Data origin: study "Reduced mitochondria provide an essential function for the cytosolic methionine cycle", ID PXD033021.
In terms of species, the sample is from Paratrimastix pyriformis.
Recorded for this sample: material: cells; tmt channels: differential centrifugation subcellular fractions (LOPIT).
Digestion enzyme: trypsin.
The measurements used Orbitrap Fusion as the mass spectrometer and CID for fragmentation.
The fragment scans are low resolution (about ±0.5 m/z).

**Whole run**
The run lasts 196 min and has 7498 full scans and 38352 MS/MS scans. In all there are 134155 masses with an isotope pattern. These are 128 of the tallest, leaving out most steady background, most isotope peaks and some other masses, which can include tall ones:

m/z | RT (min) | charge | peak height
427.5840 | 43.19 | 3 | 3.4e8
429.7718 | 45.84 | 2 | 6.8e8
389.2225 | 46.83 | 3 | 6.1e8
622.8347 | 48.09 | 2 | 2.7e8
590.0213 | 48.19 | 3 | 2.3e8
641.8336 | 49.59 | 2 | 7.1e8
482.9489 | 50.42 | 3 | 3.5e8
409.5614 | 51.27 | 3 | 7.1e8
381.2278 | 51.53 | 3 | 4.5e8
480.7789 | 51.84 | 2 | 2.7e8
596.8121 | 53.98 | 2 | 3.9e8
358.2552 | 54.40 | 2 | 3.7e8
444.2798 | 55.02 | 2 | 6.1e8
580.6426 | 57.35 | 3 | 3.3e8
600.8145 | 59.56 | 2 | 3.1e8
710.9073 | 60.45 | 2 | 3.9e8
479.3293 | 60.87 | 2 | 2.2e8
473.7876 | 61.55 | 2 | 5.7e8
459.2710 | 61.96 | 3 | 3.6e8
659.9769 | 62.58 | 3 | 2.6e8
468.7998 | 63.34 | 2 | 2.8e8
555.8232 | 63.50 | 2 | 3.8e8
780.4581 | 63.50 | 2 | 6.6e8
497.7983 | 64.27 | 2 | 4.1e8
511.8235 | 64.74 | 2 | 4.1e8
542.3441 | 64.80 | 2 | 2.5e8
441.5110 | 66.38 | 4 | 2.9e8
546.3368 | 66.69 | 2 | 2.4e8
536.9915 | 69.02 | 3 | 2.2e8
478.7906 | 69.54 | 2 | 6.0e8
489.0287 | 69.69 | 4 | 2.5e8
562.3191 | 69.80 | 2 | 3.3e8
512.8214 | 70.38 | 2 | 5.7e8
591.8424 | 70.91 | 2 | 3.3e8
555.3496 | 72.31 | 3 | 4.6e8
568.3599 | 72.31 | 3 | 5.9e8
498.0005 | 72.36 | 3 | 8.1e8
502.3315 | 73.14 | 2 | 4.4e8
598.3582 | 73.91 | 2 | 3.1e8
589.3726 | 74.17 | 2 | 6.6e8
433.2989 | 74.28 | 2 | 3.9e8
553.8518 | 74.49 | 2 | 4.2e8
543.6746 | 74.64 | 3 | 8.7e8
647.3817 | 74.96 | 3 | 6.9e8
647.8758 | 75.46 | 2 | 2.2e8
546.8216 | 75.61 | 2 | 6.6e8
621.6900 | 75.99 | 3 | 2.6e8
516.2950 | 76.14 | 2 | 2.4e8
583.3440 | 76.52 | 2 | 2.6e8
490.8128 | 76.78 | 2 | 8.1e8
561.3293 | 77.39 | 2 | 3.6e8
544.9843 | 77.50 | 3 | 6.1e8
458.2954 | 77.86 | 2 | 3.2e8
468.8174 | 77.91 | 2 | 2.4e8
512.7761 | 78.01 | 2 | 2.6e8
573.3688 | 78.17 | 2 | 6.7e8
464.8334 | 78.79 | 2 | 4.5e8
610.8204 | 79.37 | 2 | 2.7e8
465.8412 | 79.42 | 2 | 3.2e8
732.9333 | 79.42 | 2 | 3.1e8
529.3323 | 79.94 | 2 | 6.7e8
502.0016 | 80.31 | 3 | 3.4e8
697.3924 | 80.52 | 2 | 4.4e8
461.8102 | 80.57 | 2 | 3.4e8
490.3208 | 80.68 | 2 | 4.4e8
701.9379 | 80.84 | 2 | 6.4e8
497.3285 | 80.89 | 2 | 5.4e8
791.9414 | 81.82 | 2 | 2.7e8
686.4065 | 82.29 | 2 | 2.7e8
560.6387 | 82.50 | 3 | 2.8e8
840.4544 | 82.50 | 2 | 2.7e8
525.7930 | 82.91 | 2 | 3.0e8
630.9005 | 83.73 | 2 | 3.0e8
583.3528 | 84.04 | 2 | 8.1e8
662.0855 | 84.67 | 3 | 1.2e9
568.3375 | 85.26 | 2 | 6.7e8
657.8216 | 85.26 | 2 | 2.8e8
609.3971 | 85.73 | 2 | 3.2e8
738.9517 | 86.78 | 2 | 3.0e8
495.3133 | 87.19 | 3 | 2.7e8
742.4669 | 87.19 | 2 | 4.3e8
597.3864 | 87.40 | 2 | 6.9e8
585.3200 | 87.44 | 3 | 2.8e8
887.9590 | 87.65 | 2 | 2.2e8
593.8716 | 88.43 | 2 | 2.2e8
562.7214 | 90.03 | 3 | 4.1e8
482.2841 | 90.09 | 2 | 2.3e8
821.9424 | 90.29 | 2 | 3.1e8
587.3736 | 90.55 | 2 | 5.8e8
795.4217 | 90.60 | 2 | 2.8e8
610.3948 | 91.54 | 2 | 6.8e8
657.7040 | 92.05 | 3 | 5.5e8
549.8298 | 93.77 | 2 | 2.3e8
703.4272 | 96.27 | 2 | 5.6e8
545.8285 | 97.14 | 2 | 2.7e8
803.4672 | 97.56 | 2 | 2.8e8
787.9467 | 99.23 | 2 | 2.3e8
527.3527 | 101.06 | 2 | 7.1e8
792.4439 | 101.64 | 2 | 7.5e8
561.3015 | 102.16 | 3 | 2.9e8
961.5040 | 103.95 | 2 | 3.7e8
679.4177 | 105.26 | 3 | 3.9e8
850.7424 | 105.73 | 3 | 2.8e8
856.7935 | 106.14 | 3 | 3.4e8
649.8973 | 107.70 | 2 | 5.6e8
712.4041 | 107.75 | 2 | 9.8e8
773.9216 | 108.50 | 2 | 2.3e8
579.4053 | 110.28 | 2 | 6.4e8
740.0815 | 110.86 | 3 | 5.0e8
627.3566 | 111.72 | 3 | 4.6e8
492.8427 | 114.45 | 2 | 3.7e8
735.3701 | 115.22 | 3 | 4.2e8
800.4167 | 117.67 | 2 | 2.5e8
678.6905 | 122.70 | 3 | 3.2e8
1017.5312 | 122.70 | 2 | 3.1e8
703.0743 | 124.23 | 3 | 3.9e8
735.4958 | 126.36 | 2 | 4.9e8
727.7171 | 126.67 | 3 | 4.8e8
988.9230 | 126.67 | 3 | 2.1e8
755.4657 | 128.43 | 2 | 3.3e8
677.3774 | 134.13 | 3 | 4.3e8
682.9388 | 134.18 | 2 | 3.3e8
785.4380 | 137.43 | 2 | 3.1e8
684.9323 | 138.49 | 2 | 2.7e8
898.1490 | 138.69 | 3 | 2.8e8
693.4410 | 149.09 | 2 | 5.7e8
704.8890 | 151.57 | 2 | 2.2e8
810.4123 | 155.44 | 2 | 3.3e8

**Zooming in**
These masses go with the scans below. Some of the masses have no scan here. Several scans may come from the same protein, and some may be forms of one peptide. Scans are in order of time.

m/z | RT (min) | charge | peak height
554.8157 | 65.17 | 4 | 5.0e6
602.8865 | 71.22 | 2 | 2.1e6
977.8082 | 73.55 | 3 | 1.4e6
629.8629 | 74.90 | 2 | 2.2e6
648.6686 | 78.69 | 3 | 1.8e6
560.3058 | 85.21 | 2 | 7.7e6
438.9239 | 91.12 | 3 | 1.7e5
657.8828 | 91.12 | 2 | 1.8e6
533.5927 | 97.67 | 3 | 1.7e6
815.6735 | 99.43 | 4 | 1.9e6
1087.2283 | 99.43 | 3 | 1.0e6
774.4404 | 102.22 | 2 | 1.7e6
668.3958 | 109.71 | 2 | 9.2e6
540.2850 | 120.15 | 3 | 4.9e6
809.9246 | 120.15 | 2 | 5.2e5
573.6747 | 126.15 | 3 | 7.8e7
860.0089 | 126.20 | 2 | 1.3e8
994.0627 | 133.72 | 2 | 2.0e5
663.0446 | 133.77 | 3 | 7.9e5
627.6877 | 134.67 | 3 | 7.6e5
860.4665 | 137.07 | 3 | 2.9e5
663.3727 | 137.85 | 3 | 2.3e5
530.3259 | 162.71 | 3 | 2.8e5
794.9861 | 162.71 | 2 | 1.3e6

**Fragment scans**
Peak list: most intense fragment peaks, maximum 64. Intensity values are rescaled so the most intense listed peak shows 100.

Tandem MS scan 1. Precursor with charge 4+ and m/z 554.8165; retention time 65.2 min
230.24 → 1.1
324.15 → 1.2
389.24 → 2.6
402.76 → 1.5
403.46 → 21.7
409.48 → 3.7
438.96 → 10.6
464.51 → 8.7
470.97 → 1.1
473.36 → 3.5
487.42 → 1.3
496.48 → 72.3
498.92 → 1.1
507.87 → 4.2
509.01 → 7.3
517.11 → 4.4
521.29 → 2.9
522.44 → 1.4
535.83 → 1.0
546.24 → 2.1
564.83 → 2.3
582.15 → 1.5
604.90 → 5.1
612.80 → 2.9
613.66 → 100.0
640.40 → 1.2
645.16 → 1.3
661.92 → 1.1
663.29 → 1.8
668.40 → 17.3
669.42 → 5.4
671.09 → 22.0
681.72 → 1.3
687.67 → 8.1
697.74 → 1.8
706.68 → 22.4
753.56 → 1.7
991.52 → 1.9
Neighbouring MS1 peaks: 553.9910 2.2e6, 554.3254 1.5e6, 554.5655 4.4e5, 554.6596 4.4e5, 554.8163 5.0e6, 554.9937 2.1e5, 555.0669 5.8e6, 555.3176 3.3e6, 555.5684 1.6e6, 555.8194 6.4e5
Explained peaks: y_7^2 (613.66), b_7^2 (496.48), y_9^2 (706.68), y_8^2 (671.09), b_5^2 (403.46), b_4 (668.40), b_6^2 (438.96), y_4^2 (464.51), b_4 isotope (669.42), y_10^3 (517.11), y_5^2 (507.87), y_7^3 (409.48), y_2 (473.36), b_3 (521.29), y_6^2 (564.83), b_7 (991.52)
Sequence: [TMT6plex]-AGYFHADPNSPK[TMT6plex]PK[TMT6plex] [high, 99%]
Protein: valine--tRNA ligase (PAPYR_5117, A0ABQ8UM49)

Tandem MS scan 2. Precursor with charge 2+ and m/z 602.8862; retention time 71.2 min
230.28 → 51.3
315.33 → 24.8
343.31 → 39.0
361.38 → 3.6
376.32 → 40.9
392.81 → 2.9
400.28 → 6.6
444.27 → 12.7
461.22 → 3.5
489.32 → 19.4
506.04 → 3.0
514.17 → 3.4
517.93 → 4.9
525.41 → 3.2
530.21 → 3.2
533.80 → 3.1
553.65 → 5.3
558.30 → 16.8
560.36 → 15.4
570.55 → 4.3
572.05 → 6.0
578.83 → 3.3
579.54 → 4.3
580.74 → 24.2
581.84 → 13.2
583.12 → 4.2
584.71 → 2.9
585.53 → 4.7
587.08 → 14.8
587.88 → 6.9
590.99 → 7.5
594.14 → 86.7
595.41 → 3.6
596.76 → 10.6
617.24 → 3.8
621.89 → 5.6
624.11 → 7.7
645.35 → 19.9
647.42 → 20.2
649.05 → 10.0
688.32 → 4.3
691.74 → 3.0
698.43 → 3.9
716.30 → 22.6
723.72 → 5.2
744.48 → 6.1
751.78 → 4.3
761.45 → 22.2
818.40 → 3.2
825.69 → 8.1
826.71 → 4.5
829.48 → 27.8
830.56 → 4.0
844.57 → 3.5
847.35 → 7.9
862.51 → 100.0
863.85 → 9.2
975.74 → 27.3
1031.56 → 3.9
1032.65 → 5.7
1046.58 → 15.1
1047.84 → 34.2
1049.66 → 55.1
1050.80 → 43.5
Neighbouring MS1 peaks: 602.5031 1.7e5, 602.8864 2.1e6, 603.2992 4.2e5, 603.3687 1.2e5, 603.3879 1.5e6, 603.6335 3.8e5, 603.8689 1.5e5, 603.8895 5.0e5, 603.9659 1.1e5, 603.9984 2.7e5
Explained peaks: y_6 (862.51), prec-18^2 (594.14), y_1 (376.32), b_1 (343.31), b_6 (829.48), a_1 or y_4-18^2 (315.33), b_5 (716.30), y_5 (761.45), y_4 (647.42), b_4 (645.35), y_2 (489.32), b_3 (558.30), y_3 (560.36), b_2 (444.27), y_5-17 (744.48), b_6 isotope (830.56), b_5-18 (698.43), y_6-18 (844.57)
Sequence: [TMT6plex]-ITNSALK[TMT6plex] [high, 99%]
Protein: Uncharacterized protein (PAPYR_13262, A0ABQ8U5I0)

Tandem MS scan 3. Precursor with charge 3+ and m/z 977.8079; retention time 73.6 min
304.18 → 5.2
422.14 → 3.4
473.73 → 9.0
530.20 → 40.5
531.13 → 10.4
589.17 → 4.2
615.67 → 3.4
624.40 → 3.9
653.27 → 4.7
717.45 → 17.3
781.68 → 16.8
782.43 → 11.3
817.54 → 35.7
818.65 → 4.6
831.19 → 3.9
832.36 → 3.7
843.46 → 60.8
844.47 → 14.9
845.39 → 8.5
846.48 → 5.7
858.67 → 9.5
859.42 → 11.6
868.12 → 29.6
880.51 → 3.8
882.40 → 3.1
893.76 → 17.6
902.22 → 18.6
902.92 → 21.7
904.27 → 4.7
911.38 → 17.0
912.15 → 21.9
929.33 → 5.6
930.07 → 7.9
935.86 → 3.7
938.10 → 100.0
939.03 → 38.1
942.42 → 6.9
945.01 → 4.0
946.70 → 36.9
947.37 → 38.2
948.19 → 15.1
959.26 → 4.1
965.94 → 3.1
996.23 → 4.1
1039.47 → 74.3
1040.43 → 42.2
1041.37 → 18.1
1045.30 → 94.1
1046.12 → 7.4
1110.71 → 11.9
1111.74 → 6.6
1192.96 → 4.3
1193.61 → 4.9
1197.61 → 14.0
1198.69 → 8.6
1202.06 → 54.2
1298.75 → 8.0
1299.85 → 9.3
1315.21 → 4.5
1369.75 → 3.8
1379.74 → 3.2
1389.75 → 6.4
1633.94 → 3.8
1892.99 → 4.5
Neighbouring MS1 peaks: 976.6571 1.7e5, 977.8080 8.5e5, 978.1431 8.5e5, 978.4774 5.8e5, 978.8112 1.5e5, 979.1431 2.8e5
Explained peaks: b_14-18^2 (938.10), b_16^2 (1045.30), y_9 (1039.47), y_7 (843.46), b_19^2 (1202.06), y_9 isotope (1040.43), y_4 (530.20), b_14^2 (947.37), b_4 (946.70), b_11^2 (817.54), b_12^2 (868.12), b_13-18^2 or b_13-17^2 (902.92), b_9^2 (717.45), b_13^2 (911.38), y_7 isotope (844.47), y_11 (1197.61), y_10 (1110.71), b_12-17^2 or b_12-18^2 (859.42), y_4 isotope (531.13), b_4^2 (473.73), y_11 isotope (1198.69), y_12 (1298.75), y_8 (942.42), y_10 isotope (1111.74), y_2 (304.18), b_14 (1892.99), b_6^2 (589.17), b_7^2 (624.40), y_13 (1369.75), b_11 (1633.94)
Sequence: [TMT6plex]-K[TMT6plex]EDDETAGEEATSAPVPTDPEER [high, 99%]
Protein: Uncharacterized protein (PAPYR_13262, A0ABQ8U5I0)

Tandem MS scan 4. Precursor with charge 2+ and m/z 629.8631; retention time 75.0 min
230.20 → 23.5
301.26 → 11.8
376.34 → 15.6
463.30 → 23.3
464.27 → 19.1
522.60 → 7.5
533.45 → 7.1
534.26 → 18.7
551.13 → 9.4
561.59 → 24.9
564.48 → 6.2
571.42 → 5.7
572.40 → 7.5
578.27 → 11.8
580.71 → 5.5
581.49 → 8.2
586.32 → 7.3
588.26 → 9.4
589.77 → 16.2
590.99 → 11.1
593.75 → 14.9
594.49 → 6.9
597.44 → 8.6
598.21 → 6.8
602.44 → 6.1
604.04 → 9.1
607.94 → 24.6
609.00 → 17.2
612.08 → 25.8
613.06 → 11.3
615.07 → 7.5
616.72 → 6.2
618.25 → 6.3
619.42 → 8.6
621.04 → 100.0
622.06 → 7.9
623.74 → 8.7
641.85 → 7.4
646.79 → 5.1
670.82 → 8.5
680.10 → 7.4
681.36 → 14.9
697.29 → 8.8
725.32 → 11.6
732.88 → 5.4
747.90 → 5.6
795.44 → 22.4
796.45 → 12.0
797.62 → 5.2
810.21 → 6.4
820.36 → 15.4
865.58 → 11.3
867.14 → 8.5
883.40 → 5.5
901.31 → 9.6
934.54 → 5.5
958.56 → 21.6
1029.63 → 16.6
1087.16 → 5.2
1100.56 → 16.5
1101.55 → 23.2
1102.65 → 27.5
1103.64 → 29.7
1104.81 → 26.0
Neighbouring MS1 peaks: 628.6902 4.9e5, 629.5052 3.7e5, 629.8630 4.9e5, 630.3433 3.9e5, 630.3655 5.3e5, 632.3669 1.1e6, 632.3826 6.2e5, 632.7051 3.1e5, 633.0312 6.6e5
Explained peaks: prec-18^2 (621.04), y_2 (463.30), y_5 (795.44), y_6 (958.56), b_2 (464.27), y_3 (534.26), y_1 (376.34), y_4 (681.36), b_1 (301.26), b_3 (578.27), b_4 (725.32), b_6 (883.40)
Sequence: [TMT6plex]-AYNFASK[TMT6plex] [high, 99%]
Protein: Flavo-diiron protein FprA1 (PAPYR_9607, A0ABQ8U812)

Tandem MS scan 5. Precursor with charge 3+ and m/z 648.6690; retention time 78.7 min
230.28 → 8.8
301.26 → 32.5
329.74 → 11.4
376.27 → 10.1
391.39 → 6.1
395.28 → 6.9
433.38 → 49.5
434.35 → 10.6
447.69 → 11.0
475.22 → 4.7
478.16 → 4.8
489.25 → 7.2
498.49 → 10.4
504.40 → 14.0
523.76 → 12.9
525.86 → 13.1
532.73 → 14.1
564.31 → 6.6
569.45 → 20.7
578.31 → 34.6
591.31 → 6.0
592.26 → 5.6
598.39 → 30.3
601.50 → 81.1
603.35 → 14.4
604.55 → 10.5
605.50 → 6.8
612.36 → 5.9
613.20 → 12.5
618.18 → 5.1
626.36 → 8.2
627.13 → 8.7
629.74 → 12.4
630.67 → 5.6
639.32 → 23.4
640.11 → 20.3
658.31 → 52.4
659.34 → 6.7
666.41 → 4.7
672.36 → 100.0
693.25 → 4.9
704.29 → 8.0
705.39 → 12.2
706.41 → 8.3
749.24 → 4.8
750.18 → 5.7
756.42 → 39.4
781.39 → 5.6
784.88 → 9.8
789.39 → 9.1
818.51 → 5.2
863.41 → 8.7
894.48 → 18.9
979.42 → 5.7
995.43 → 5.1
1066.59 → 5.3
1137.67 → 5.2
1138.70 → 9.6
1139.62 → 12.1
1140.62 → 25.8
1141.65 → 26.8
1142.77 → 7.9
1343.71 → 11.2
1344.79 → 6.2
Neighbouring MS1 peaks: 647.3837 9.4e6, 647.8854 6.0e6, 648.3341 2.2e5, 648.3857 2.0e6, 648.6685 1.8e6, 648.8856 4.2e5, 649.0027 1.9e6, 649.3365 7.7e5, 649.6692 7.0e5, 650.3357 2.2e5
Explained peaks: b_10^2 (672.36), y_4 (601.50), y_5 (658.31), y_2 (433.38), b_12^2 (756.42), b_8^2 (578.31), y_4^2 (301.26), b_8-18^2 (569.45), b_6 (894.48), y_3 (504.40), y_8^2 (525.86), y_5^2 (329.74), b_10 (1343.71), b_6^2 (447.69), y_2 isotope (434.35), b_7^2 (498.49), y_1 (376.27), b_13^2 (784.88), y_13^2 or y_6 (789.39), y_6^2 (395.28), y_5 isotope (659.34), b_10 isotope (1344.79), b_5^2 (391.39), b_5 (781.39), b_8-18 (1137.67), b_7 (995.43), y_10^2 (618.18), y_11^2 (666.41), y_7^2 (475.22)
Sequence: [TMT6plex]-HMDPAITC[Carbamidomethyl]MGPAGK[TMT6plex] [high, 99%]
Protein: Exosome complex exonuclease RRP40 (PAPYR_6377, A0ABQ8UJU9)

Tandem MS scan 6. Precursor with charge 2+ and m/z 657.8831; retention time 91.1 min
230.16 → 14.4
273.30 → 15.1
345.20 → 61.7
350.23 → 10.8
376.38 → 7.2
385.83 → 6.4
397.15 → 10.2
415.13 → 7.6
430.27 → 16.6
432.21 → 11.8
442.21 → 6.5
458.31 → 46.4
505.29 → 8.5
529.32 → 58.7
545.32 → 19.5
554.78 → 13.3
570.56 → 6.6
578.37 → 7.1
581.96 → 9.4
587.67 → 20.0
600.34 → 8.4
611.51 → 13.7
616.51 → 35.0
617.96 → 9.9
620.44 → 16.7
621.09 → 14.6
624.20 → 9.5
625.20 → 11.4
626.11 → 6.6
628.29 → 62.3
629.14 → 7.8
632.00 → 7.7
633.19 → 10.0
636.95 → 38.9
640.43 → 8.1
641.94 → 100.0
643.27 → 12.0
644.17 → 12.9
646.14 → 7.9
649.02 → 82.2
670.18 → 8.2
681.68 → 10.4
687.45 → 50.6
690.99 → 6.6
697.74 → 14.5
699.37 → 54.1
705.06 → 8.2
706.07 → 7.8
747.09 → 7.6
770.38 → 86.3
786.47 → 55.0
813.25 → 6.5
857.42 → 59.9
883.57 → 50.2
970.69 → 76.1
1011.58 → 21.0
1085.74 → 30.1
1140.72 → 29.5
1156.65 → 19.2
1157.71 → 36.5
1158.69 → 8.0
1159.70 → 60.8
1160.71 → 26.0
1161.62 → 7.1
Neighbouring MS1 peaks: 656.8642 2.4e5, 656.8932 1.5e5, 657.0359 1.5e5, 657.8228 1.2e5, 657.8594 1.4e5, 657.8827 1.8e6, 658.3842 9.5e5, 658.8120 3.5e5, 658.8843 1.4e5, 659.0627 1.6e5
Explained peaks: b_6 (770.38), prec-18^2 (649.02), y_9 (970.69), b_4 (628.29), b_1 (345.20), y_8 (857.42), b_3 (529.32), y_7 (786.47), b_5 (699.37), y_6 (687.45), b_7 (883.57), b_2 (458.31), y_5 (616.51), b_9 (1140.72), b_8 (1011.58), y_4 (545.32), a_2 (430.27), y_3 (432.21), a_4 (600.34), b_4 isotope (629.14), y_3-17 (415.13)
Sequence: [TMT6plex]-DLAVAALQER [high, 99%]
Protein: valine--tRNA ligase (PAPYR_5117, A0ABQ8UM49)

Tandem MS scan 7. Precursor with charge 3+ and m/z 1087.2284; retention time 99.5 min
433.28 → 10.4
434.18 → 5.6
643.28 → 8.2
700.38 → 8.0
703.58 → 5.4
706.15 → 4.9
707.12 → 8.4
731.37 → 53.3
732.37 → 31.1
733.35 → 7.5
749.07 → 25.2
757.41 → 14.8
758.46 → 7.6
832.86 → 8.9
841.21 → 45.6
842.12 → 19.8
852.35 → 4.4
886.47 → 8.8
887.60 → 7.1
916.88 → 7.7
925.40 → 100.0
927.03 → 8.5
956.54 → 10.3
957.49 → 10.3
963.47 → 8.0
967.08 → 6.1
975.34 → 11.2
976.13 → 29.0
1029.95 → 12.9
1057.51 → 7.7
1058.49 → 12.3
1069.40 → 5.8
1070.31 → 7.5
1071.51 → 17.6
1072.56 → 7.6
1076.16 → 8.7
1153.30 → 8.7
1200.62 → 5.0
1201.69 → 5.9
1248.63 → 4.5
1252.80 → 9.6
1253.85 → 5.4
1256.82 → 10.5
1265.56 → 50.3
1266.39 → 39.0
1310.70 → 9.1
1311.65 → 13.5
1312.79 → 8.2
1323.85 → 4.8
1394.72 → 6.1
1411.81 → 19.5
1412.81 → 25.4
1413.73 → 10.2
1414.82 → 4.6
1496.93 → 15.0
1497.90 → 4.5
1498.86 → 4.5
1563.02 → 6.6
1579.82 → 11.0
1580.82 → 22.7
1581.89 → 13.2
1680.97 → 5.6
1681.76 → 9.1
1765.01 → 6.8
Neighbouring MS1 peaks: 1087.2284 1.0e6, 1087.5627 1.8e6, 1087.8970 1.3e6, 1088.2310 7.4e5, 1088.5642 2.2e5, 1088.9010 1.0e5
Explained peaks: y_17^2 (925.40), b_4 (731.37), y_23^2 (1265.56), y_15^2 (841.21), b_4 isotope (732.37), y_13^2 (749.07), b_10 (1411.81), y_9 (1071.51), y_13 (1496.93), y_6 (757.41), y_11-17 (1311.65), y_18^2 (975.34), b_12 (1579.82), y_2 (433.28), b_6 (956.54), b_9 (1310.70), y_7 (886.47), y_11-17 isotope (1312.79), a_7 (1057.51), y_6 isotope (758.46), y_9 isotope (1072.56), b_10-17 (1394.72), y_15 (1680.97), y_10 (1200.62), y_13 isotope (1497.90)
Sequence: [Acetyl]-MEAK[TMT6plex]PQEPQTPAPSPAQEGQEGGPLGK[TMT6plex] [high, 99%]
Protein: valine--tRNA ligase (PAPYR_5117, A0ABQ8UM49)

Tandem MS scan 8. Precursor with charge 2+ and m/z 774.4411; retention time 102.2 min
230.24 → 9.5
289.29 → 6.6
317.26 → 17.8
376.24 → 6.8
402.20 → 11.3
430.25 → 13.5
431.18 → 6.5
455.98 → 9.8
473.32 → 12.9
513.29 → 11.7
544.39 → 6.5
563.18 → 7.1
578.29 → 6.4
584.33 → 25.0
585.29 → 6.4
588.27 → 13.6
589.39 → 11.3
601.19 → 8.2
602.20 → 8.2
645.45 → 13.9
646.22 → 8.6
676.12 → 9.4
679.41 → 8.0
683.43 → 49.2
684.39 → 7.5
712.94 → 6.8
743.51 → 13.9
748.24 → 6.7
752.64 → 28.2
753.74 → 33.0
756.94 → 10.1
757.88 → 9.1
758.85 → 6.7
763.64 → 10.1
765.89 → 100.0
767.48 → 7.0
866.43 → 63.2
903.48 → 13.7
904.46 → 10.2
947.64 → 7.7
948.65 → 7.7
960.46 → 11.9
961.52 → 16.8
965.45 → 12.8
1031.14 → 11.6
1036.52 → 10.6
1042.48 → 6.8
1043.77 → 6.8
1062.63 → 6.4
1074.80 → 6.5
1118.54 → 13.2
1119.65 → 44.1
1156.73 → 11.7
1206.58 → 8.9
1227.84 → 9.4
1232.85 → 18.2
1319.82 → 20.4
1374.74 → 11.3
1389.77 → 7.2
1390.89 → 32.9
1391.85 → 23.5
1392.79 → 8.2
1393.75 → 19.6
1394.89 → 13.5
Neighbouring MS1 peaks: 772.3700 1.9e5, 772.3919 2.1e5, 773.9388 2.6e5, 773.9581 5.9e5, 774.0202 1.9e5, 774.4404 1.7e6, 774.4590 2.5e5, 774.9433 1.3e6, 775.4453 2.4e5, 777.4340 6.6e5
Explained peaks: prec-18^2 (765.89), b_1 (317.26), b_5 (645.45), y_8 (903.48), b_4 (588.27), b_2 (430.25), y_11 (1118.54), y_9 (960.46), a_2 (402.20), y_3-17 (376.24), b_9 (1042.48), a_1 (289.29)
Sequence: [TMT6plex]-SIGTGPSVNLAFR [fairly high, 90%]
Protein: Uncharacterized protein (PAPYR_13262, A0ABQ8U5I0)

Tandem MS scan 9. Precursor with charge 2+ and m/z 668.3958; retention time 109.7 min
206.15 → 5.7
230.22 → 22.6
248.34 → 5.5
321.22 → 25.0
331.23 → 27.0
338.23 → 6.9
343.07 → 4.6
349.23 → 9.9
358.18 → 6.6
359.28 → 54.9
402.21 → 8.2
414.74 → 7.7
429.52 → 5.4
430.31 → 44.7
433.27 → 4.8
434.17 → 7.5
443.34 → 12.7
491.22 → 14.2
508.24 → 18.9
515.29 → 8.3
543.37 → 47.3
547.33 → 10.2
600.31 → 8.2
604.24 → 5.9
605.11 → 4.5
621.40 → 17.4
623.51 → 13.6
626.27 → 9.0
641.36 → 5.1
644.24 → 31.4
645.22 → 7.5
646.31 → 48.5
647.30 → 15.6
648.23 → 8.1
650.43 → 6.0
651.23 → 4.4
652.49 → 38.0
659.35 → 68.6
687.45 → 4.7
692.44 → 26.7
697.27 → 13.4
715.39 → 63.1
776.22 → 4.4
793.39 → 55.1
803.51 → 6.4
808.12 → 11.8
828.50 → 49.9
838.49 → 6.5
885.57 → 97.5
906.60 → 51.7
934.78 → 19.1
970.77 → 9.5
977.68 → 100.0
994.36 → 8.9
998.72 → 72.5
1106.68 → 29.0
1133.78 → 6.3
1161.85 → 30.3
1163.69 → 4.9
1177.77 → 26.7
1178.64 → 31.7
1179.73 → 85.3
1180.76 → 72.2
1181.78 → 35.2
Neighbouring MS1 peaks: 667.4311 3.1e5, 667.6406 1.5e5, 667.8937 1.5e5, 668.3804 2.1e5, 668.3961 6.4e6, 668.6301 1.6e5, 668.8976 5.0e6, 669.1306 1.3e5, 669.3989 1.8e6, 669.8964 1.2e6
Explained peaks: y_9 (977.68), b_7 (885.57), b_8 (998.72), prec-18^2 (659.35), b_5 (715.39), y_7 (793.39), b_1 (359.28), y_8 (906.60), b_6 (828.50), b_3 (543.37), b_2 (430.31), b_9 (1161.85), a_1 (331.23), y_6 (692.44), y_2-17 (321.22), y_4 (508.24), y_5 (621.40), y_4-17 (491.22), b_4-18 (626.27), a_3 (515.29), a_2 (402.21), y_2 (338.23), a_9 (1133.78), y_3-18 (433.27), a_5 (687.45)
Sequence: [TMT6plex]-EALTALGLYR [high, 99%]
Protein: valine--tRNA ligase (PAPYR_5117, A0ABQ8UM49)

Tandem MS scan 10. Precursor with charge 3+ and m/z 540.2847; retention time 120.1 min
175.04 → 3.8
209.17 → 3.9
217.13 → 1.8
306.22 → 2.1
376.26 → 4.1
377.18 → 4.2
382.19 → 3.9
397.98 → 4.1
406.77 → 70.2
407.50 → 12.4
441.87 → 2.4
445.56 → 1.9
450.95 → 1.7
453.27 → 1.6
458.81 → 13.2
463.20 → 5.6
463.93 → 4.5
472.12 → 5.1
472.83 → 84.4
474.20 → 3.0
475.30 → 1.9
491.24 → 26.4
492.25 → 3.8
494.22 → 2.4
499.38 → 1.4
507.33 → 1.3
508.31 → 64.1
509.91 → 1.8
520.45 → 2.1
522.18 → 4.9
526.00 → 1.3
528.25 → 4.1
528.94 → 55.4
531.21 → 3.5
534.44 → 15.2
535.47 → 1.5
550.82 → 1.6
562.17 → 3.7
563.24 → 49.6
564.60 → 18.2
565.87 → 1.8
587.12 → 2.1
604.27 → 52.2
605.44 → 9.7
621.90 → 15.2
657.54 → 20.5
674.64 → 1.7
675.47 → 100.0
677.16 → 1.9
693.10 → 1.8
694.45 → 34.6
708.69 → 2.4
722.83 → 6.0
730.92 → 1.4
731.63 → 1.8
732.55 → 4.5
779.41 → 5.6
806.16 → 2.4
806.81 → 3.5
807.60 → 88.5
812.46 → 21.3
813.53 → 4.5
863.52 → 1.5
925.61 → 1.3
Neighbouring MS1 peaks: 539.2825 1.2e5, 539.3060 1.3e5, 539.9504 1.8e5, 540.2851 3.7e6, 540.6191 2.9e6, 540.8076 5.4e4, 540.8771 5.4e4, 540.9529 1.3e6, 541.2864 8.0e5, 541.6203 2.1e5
Explained peaks: y_6 (675.47), b_5 (807.60), b_6^2 (472.83), y_7^2 (406.77), b_7^2 (508.31), y_9^2 (528.94), y_5 (604.27), b_3 (563.24), b_4 (694.45), y_4 (491.24), y_7 (812.46), b_10^2 (657.54), b_8^2 (564.60), b_9^2 (621.90), prec-18^3 (534.44), y_5 isotope (605.44), b_11^2 (722.83), y_8^2 (463.20), y_7 isotope (813.53), y_3 (377.18), y_4 isotope (492.25), y_1 (175.04), y_4-17 (474.20), y_2 (306.22)
Sequence: [TMT6plex]-AFDMLHALNAMR [high, 99%]
Protein: valine--tRNA ligase (PAPYR_5117, A0ABQ8UM49)

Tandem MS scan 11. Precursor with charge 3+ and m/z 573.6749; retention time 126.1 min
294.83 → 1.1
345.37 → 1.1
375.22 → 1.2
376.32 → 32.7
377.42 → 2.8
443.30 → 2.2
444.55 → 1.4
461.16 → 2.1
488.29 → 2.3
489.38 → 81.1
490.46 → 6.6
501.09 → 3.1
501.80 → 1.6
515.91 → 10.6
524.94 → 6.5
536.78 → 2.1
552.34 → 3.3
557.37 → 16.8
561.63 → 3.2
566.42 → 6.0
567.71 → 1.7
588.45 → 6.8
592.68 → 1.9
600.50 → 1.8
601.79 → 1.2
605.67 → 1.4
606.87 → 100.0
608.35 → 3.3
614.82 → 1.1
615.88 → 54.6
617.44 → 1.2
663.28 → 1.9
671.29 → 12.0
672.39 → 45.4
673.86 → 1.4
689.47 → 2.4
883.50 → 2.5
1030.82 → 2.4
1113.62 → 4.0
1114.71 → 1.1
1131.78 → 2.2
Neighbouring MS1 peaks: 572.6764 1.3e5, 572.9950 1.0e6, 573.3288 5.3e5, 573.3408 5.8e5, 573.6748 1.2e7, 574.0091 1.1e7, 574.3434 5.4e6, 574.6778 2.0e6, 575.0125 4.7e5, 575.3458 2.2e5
Explained peaks: b_10-18^2 (606.87), y_2 (489.38), b_10^2 (615.88), b_11^2 (672.39), y_1 (376.32), b_9-18^2 (557.37), b_5 (671.29), b_8^2 or y_7-18^2 (515.91), y_3 (588.45), y_2 isotope (490.46), y_7^2 (524.94), b_9^2 (566.42), b_9-18 (1113.62), y_1 isotope (377.42), b_7 (883.50), y_4 (689.47), b_9 (1131.78), b_9-18 isotope (1114.71)
Sequence: [TMT6plex]-VGDVAPDFTVLK[TMT6plex] [high, 99%]
Protein: Thiol peroxidase (PAPYR_3549, A0ABQ8UNY7)

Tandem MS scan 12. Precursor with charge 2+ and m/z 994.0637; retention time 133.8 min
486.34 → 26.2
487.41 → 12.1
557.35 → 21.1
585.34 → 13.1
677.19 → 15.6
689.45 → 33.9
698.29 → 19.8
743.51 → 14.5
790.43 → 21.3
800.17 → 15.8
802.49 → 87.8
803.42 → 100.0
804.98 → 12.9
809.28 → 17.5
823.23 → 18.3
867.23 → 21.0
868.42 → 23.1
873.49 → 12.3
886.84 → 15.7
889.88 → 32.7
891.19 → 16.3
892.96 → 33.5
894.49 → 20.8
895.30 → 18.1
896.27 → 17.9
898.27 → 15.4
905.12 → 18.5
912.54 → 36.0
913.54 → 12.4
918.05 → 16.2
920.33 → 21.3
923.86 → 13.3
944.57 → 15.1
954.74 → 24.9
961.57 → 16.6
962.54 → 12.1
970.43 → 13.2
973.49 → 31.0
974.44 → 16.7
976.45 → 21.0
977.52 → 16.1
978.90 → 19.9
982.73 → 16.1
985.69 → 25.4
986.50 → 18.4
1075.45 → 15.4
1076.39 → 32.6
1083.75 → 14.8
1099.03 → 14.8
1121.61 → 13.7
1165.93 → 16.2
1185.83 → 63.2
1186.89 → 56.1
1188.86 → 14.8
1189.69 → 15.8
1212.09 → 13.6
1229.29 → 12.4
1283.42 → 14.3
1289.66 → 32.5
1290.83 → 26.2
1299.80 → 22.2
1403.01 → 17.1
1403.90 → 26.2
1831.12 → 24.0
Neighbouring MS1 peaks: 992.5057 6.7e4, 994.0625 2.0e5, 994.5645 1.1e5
Explained peaks: y_7 (802.49), b_10 (1185.83), b_10 isotope (1186.89), b_7 (912.54), y_6 (689.45), y_12 (1289.66), y_12 isotope (1290.83), b_3 (486.34), a_4 (557.35), b_7-18 (894.49), b_5 (698.29), y_13 (1403.01), b_8-17 (982.73), y_10 (1075.45), y_11 (1188.86), b_4 (585.34), b_7 isotope (913.54)
Sequence: [TMT6plex]-GAQVLTISADLPFAQAR [fairly high, 90%]
Protein: Thiol peroxidase (PAPYR_3549, A0ABQ8UNY7)

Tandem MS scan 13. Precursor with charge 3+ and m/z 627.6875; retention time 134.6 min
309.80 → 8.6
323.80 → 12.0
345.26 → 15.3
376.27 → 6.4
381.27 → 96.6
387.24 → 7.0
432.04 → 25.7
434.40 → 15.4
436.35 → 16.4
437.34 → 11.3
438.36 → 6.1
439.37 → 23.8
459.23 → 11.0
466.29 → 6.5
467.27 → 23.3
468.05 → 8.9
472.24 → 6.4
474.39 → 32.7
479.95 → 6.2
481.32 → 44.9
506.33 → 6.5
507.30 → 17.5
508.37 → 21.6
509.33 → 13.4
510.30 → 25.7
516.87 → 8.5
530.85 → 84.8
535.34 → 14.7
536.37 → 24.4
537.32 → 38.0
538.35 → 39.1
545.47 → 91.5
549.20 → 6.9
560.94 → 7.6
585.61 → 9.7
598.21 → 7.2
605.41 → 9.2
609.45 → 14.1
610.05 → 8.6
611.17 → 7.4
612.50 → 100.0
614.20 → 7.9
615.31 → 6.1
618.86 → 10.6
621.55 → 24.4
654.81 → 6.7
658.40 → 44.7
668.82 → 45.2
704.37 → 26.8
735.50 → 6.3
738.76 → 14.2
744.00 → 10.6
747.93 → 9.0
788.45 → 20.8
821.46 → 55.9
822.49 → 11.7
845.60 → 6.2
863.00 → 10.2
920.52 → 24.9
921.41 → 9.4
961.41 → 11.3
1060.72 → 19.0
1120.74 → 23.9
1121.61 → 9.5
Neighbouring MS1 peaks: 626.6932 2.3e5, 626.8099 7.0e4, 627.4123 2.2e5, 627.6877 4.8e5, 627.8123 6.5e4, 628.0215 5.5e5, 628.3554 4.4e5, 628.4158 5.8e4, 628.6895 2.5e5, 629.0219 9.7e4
Explained peaks: b_8^2 (612.50), b_4^2 (381.27), y_5 (545.47), b_7^2 (530.85), y_7 (821.46), b_9^2 (668.82), b_6^2 (481.32), y_6 (658.40), y_4 (474.39), b_10^2 (704.37), y_9^2 (510.30), b_5^2 (432.04), y_8 (920.52), y_10 (1120.74), b_12-18^2 (788.45), b_7 (1060.72), b_3^2 (323.80), y_7 isotope (822.49), b_6 (961.41), y_10 isotope (1121.61), y_8 isotope (921.41), b_11^2 (747.93), y_10^2 (560.94), y_3 (387.24)
Sequence: [TMT6plex]-RMEDTVVYLASVLR [high, 99%]
Protein: valine--tRNA ligase (PAPYR_5117, A0ABQ8UM49)

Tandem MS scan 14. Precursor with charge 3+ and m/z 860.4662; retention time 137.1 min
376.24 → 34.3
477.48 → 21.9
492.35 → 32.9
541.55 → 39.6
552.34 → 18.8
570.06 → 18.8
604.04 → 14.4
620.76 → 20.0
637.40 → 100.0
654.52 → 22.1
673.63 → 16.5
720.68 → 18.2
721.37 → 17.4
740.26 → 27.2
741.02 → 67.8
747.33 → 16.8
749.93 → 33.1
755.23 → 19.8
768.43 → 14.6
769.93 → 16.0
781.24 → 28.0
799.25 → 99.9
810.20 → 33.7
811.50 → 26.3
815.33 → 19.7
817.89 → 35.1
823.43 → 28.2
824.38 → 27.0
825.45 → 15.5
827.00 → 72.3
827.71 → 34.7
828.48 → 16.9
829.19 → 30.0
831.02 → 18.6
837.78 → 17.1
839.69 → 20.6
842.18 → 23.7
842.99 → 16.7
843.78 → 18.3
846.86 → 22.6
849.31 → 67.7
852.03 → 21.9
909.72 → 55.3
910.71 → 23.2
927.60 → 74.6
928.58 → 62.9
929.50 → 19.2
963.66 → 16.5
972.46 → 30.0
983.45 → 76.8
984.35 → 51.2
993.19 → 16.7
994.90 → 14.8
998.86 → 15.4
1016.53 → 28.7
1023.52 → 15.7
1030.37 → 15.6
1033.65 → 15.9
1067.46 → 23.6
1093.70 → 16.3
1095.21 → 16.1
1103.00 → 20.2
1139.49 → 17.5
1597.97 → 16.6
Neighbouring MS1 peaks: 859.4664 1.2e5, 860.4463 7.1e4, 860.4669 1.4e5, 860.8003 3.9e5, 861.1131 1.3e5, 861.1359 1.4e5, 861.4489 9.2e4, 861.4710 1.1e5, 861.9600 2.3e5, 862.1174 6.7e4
Explained peaks: y_3 (637.40), b_14^2 (799.25), y_6 (983.45), b_7 (927.60), y_13^2 (827.00), y_6 isotope (984.35), y_1 (376.24), b_13^2 (749.93), y_6^2 (492.35), y_5 (823.43), b_4 (654.52), y_9^2 (620.76), y_8 (1139.49), y_16^2 (963.66), b_9-18 or b_19-18^2 (1093.70), b_10-18^2 (604.04)
Sequence: [TMT6plex]-VLVISSVPSLDTGVC[Carbamidomethyl]N[Deamidated]AC[Carbamidomethyl]TK[TMT6plex] [fairly high, 95%]
Protein: Thiol peroxidase (PAPYR_3549, A0ABQ8UNY7)

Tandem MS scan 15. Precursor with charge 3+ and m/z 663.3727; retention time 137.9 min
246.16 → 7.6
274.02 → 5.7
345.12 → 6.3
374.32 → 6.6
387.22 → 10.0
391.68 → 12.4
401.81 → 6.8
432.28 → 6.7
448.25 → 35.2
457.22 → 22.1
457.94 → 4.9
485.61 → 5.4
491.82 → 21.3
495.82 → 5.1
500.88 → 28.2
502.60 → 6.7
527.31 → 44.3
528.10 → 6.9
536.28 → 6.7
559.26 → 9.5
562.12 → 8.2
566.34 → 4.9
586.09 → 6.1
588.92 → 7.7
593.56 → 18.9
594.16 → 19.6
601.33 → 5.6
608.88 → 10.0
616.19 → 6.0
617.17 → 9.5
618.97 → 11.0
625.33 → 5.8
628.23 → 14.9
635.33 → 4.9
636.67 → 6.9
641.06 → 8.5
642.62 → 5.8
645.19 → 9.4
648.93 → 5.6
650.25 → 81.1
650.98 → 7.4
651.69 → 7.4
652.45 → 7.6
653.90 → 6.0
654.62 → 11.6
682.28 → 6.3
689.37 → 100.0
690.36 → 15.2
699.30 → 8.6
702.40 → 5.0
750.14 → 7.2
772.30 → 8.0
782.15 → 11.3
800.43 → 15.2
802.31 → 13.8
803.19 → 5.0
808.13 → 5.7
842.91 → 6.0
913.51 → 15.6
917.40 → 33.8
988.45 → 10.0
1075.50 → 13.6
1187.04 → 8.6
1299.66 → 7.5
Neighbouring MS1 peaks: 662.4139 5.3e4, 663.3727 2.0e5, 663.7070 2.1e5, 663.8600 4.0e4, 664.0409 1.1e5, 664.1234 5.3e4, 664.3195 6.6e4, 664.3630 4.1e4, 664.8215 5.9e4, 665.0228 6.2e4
Against scan 12, the neutral mass is about 0.98 Da heavier. The peaks in common include that scan's y_6, y_7 and y_10.
Explained peaks: y_6 (689.37), b_11^2 (650.25), b_9-18^2 (527.31), y_8 (917.40), b_8^2 (500.88), b_7^2 (457.22), b_8-18^2 (491.82), b_7 (913.51), b_6 (800.43), y_6 isotope (690.36), y_7 (802.31), y_10 (1075.50), y_9 (988.45), y_12^2 (645.19), b_5 (699.30), y_2 (246.16), b_11 (1299.66), y_7^2 (401.81), b_9^2 (536.28), y_6^2 (345.12), b_5-17 (682.28), b_14^2 (808.13), y_7 isotope (803.19)
Sequence: [TMT6plex]-GAQ[Deamidated]VLTISADLPFAQAR [fairly high, 90%]
Protein: Thiol peroxidase (PAPYR_3549, A0ABQ8UNY7)

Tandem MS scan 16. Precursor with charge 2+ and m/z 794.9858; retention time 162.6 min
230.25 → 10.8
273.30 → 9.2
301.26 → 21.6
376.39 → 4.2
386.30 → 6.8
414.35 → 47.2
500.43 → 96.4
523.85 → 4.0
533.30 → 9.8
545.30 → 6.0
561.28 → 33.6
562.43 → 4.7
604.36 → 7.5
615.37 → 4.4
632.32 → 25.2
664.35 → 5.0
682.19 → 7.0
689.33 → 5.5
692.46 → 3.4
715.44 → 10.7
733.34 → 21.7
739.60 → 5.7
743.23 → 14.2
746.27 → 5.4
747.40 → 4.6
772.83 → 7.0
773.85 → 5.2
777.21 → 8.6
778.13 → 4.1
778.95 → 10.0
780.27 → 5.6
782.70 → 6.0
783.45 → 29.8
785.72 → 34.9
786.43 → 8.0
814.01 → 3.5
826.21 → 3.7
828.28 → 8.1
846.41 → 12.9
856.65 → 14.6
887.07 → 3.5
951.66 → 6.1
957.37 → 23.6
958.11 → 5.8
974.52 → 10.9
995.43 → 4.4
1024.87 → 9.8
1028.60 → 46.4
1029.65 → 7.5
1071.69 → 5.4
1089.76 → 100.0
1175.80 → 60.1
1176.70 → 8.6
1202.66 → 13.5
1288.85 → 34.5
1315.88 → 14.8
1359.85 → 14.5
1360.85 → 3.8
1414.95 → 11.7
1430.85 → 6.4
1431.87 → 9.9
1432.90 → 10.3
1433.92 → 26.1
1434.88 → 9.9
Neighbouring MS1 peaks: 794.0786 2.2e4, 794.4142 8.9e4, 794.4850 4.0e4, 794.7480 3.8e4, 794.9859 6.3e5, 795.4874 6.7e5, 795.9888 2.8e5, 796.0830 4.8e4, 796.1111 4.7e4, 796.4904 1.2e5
Explained peaks: b_8 (1089.76), y_4 (500.43), y_10 (1175.80), b_2 (414.35), y_9 (1028.60), prec-18^2 (785.72), y_11 (1288.85), b_3 (561.28), b_4 (632.32), b_5 (733.34), b_1 (301.26), b_10 (1315.88), y_7 (856.65), y_6 (743.23), b_9 (1202.66), b_6 (846.41), b_11 (1414.95), b_7 (974.52), b_5-18 (715.44), a_3 (533.30), a_1 (273.30), y_10 isotope (1176.70), y_9 isotope (1029.65), a_4 (604.36), a_2 (386.30), b_8-18 (1071.69), b_3 isotope (562.43), y_5 (615.37)
Sequence: [TMT6plex]-ALFATLQDILVR [high, 99%]
Protein: valine--tRNA ligase (PAPYR_5117, A0ABQ8UM49)

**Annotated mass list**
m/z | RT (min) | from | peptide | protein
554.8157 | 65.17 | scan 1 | [TMT6plex]-AGYFHADPNSPK[TMT6plex]PK[TMT6plex] | valine--tRNA ligase (A0ABQ8UM49)
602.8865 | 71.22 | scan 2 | [TMT6plex]-ITNSALK[TMT6plex] | Uncharacterized protein (A0ABQ8U5I0)
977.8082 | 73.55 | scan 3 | [TMT6plex]-K[TMT6plex]EDDETAGEEATSAPVPTDPEER | Uncharacterized protein (A0ABQ8U5I0)
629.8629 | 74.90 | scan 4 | [TMT6plex]-AYNFASK[TMT6plex] | Flavo-diiron protein FprA1 (A0ABQ8U812)
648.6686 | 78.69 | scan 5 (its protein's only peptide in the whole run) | [TMT6plex]-HMDPAITC[Carbamidomethyl]MGPAGK[TMT6plex] | Exosome complex exonuclease RRP40 (A0ABQ8UJU9) (rests on one peptide)
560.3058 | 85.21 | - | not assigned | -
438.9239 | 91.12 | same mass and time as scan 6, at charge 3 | [TMT6plex]-DLAVAALQER | valine--tRNA ligase (A0ABQ8UM49)
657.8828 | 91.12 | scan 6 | [TMT6plex]-DLAVAALQER | valine--tRNA ligase (A0ABQ8UM49)
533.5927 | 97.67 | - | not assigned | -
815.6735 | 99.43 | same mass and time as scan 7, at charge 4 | [Acetyl]-MEAK[TMT6plex]PQEPQTPAPSPAQEGQEGGPLGK[TMT6plex] | valine--tRNA ligase (A0ABQ8UM49)
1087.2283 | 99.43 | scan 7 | [Acetyl]-MEAK[TMT6plex]PQEPQTPAPSPAQEGQEGGPLGK[TMT6plex] | valine--tRNA ligase (A0ABQ8UM49)
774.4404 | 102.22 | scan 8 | [TMT6plex]-SIGTGPSVNLAFR | Uncharacterized protein (A0ABQ8U5I0)
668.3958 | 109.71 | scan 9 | [TMT6plex]-EALTALGLYR | valine--tRNA ligase (A0ABQ8UM49)
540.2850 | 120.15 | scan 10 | [TMT6plex]-AFDMLHALNAMR | valine--tRNA ligase (A0ABQ8UM49)
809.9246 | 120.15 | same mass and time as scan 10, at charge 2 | [TMT6plex]-AFDMLHALNAMR | valine--tRNA ligase (A0ABQ8UM49)
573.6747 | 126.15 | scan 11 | [TMT6plex]-VGDVAPDFTVLK[TMT6plex] | Thiol peroxidase (A0ABQ8UNY7)
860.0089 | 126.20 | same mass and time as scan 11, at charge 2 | [TMT6plex]-VGDVAPDFTVLK[TMT6plex] | Thiol peroxidase (A0ABQ8UNY7)
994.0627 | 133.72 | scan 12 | [TMT6plex]-GAQVLTISADLPFAQAR | Thiol peroxidase (A0ABQ8UNY7)
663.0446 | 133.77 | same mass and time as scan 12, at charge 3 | [TMT6plex]-GAQVLTISADLPFAQAR | Thiol peroxidase (A0ABQ8UNY7)
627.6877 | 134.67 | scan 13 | [TMT6plex]-RMEDTVVYLASVLR | valine--tRNA ligase (A0ABQ8UM49)
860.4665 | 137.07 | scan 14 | [TMT6plex]-VLVISSVPSLDTGVC[Carbamidomethyl]N[Deamidated]AC[Carbamidomethyl]TK[TMT6plex] | Thiol peroxidase (A0ABQ8UNY7)
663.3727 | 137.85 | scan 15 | [TMT6plex]-GAQ[Deamidated]VLTISADLPFAQAR | Thiol peroxidase (A0ABQ8UNY7)
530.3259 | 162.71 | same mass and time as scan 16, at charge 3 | [TMT6plex]-ALFATLQDILVR | valine--tRNA ligase (A0ABQ8UM49)
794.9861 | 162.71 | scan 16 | [TMT6plex]-ALFATLQDILVR | valine--tRNA ligase (A0ABQ8UM49)

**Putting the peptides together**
- Scans 1, 6, 7, 9, 10, 13 and 16: 7 peptides of valine--tRNA ligase (PAPYR_5117, A0ABQ8UM49). These scans cover residues 1-27, 45-58, 77-88, 379-388, 888-899, 963-976 and 1037-1046 of its 1315 residues.
- Scans 2, 3 and 8: 3 peptides of Uncharacterized protein (PAPYR_13262, A0ABQ8U5I0). These scans cover residues 136-148, 436-458 and 535-541 of its 774 residues.
- Scans 11, 12, 14 and 15: 3 peptides of Thiol peroxidase (PAPYR_3549, A0ABQ8UNY7). These scans cover residues 23-34, 51-70 and 78-94 of its 171 residues.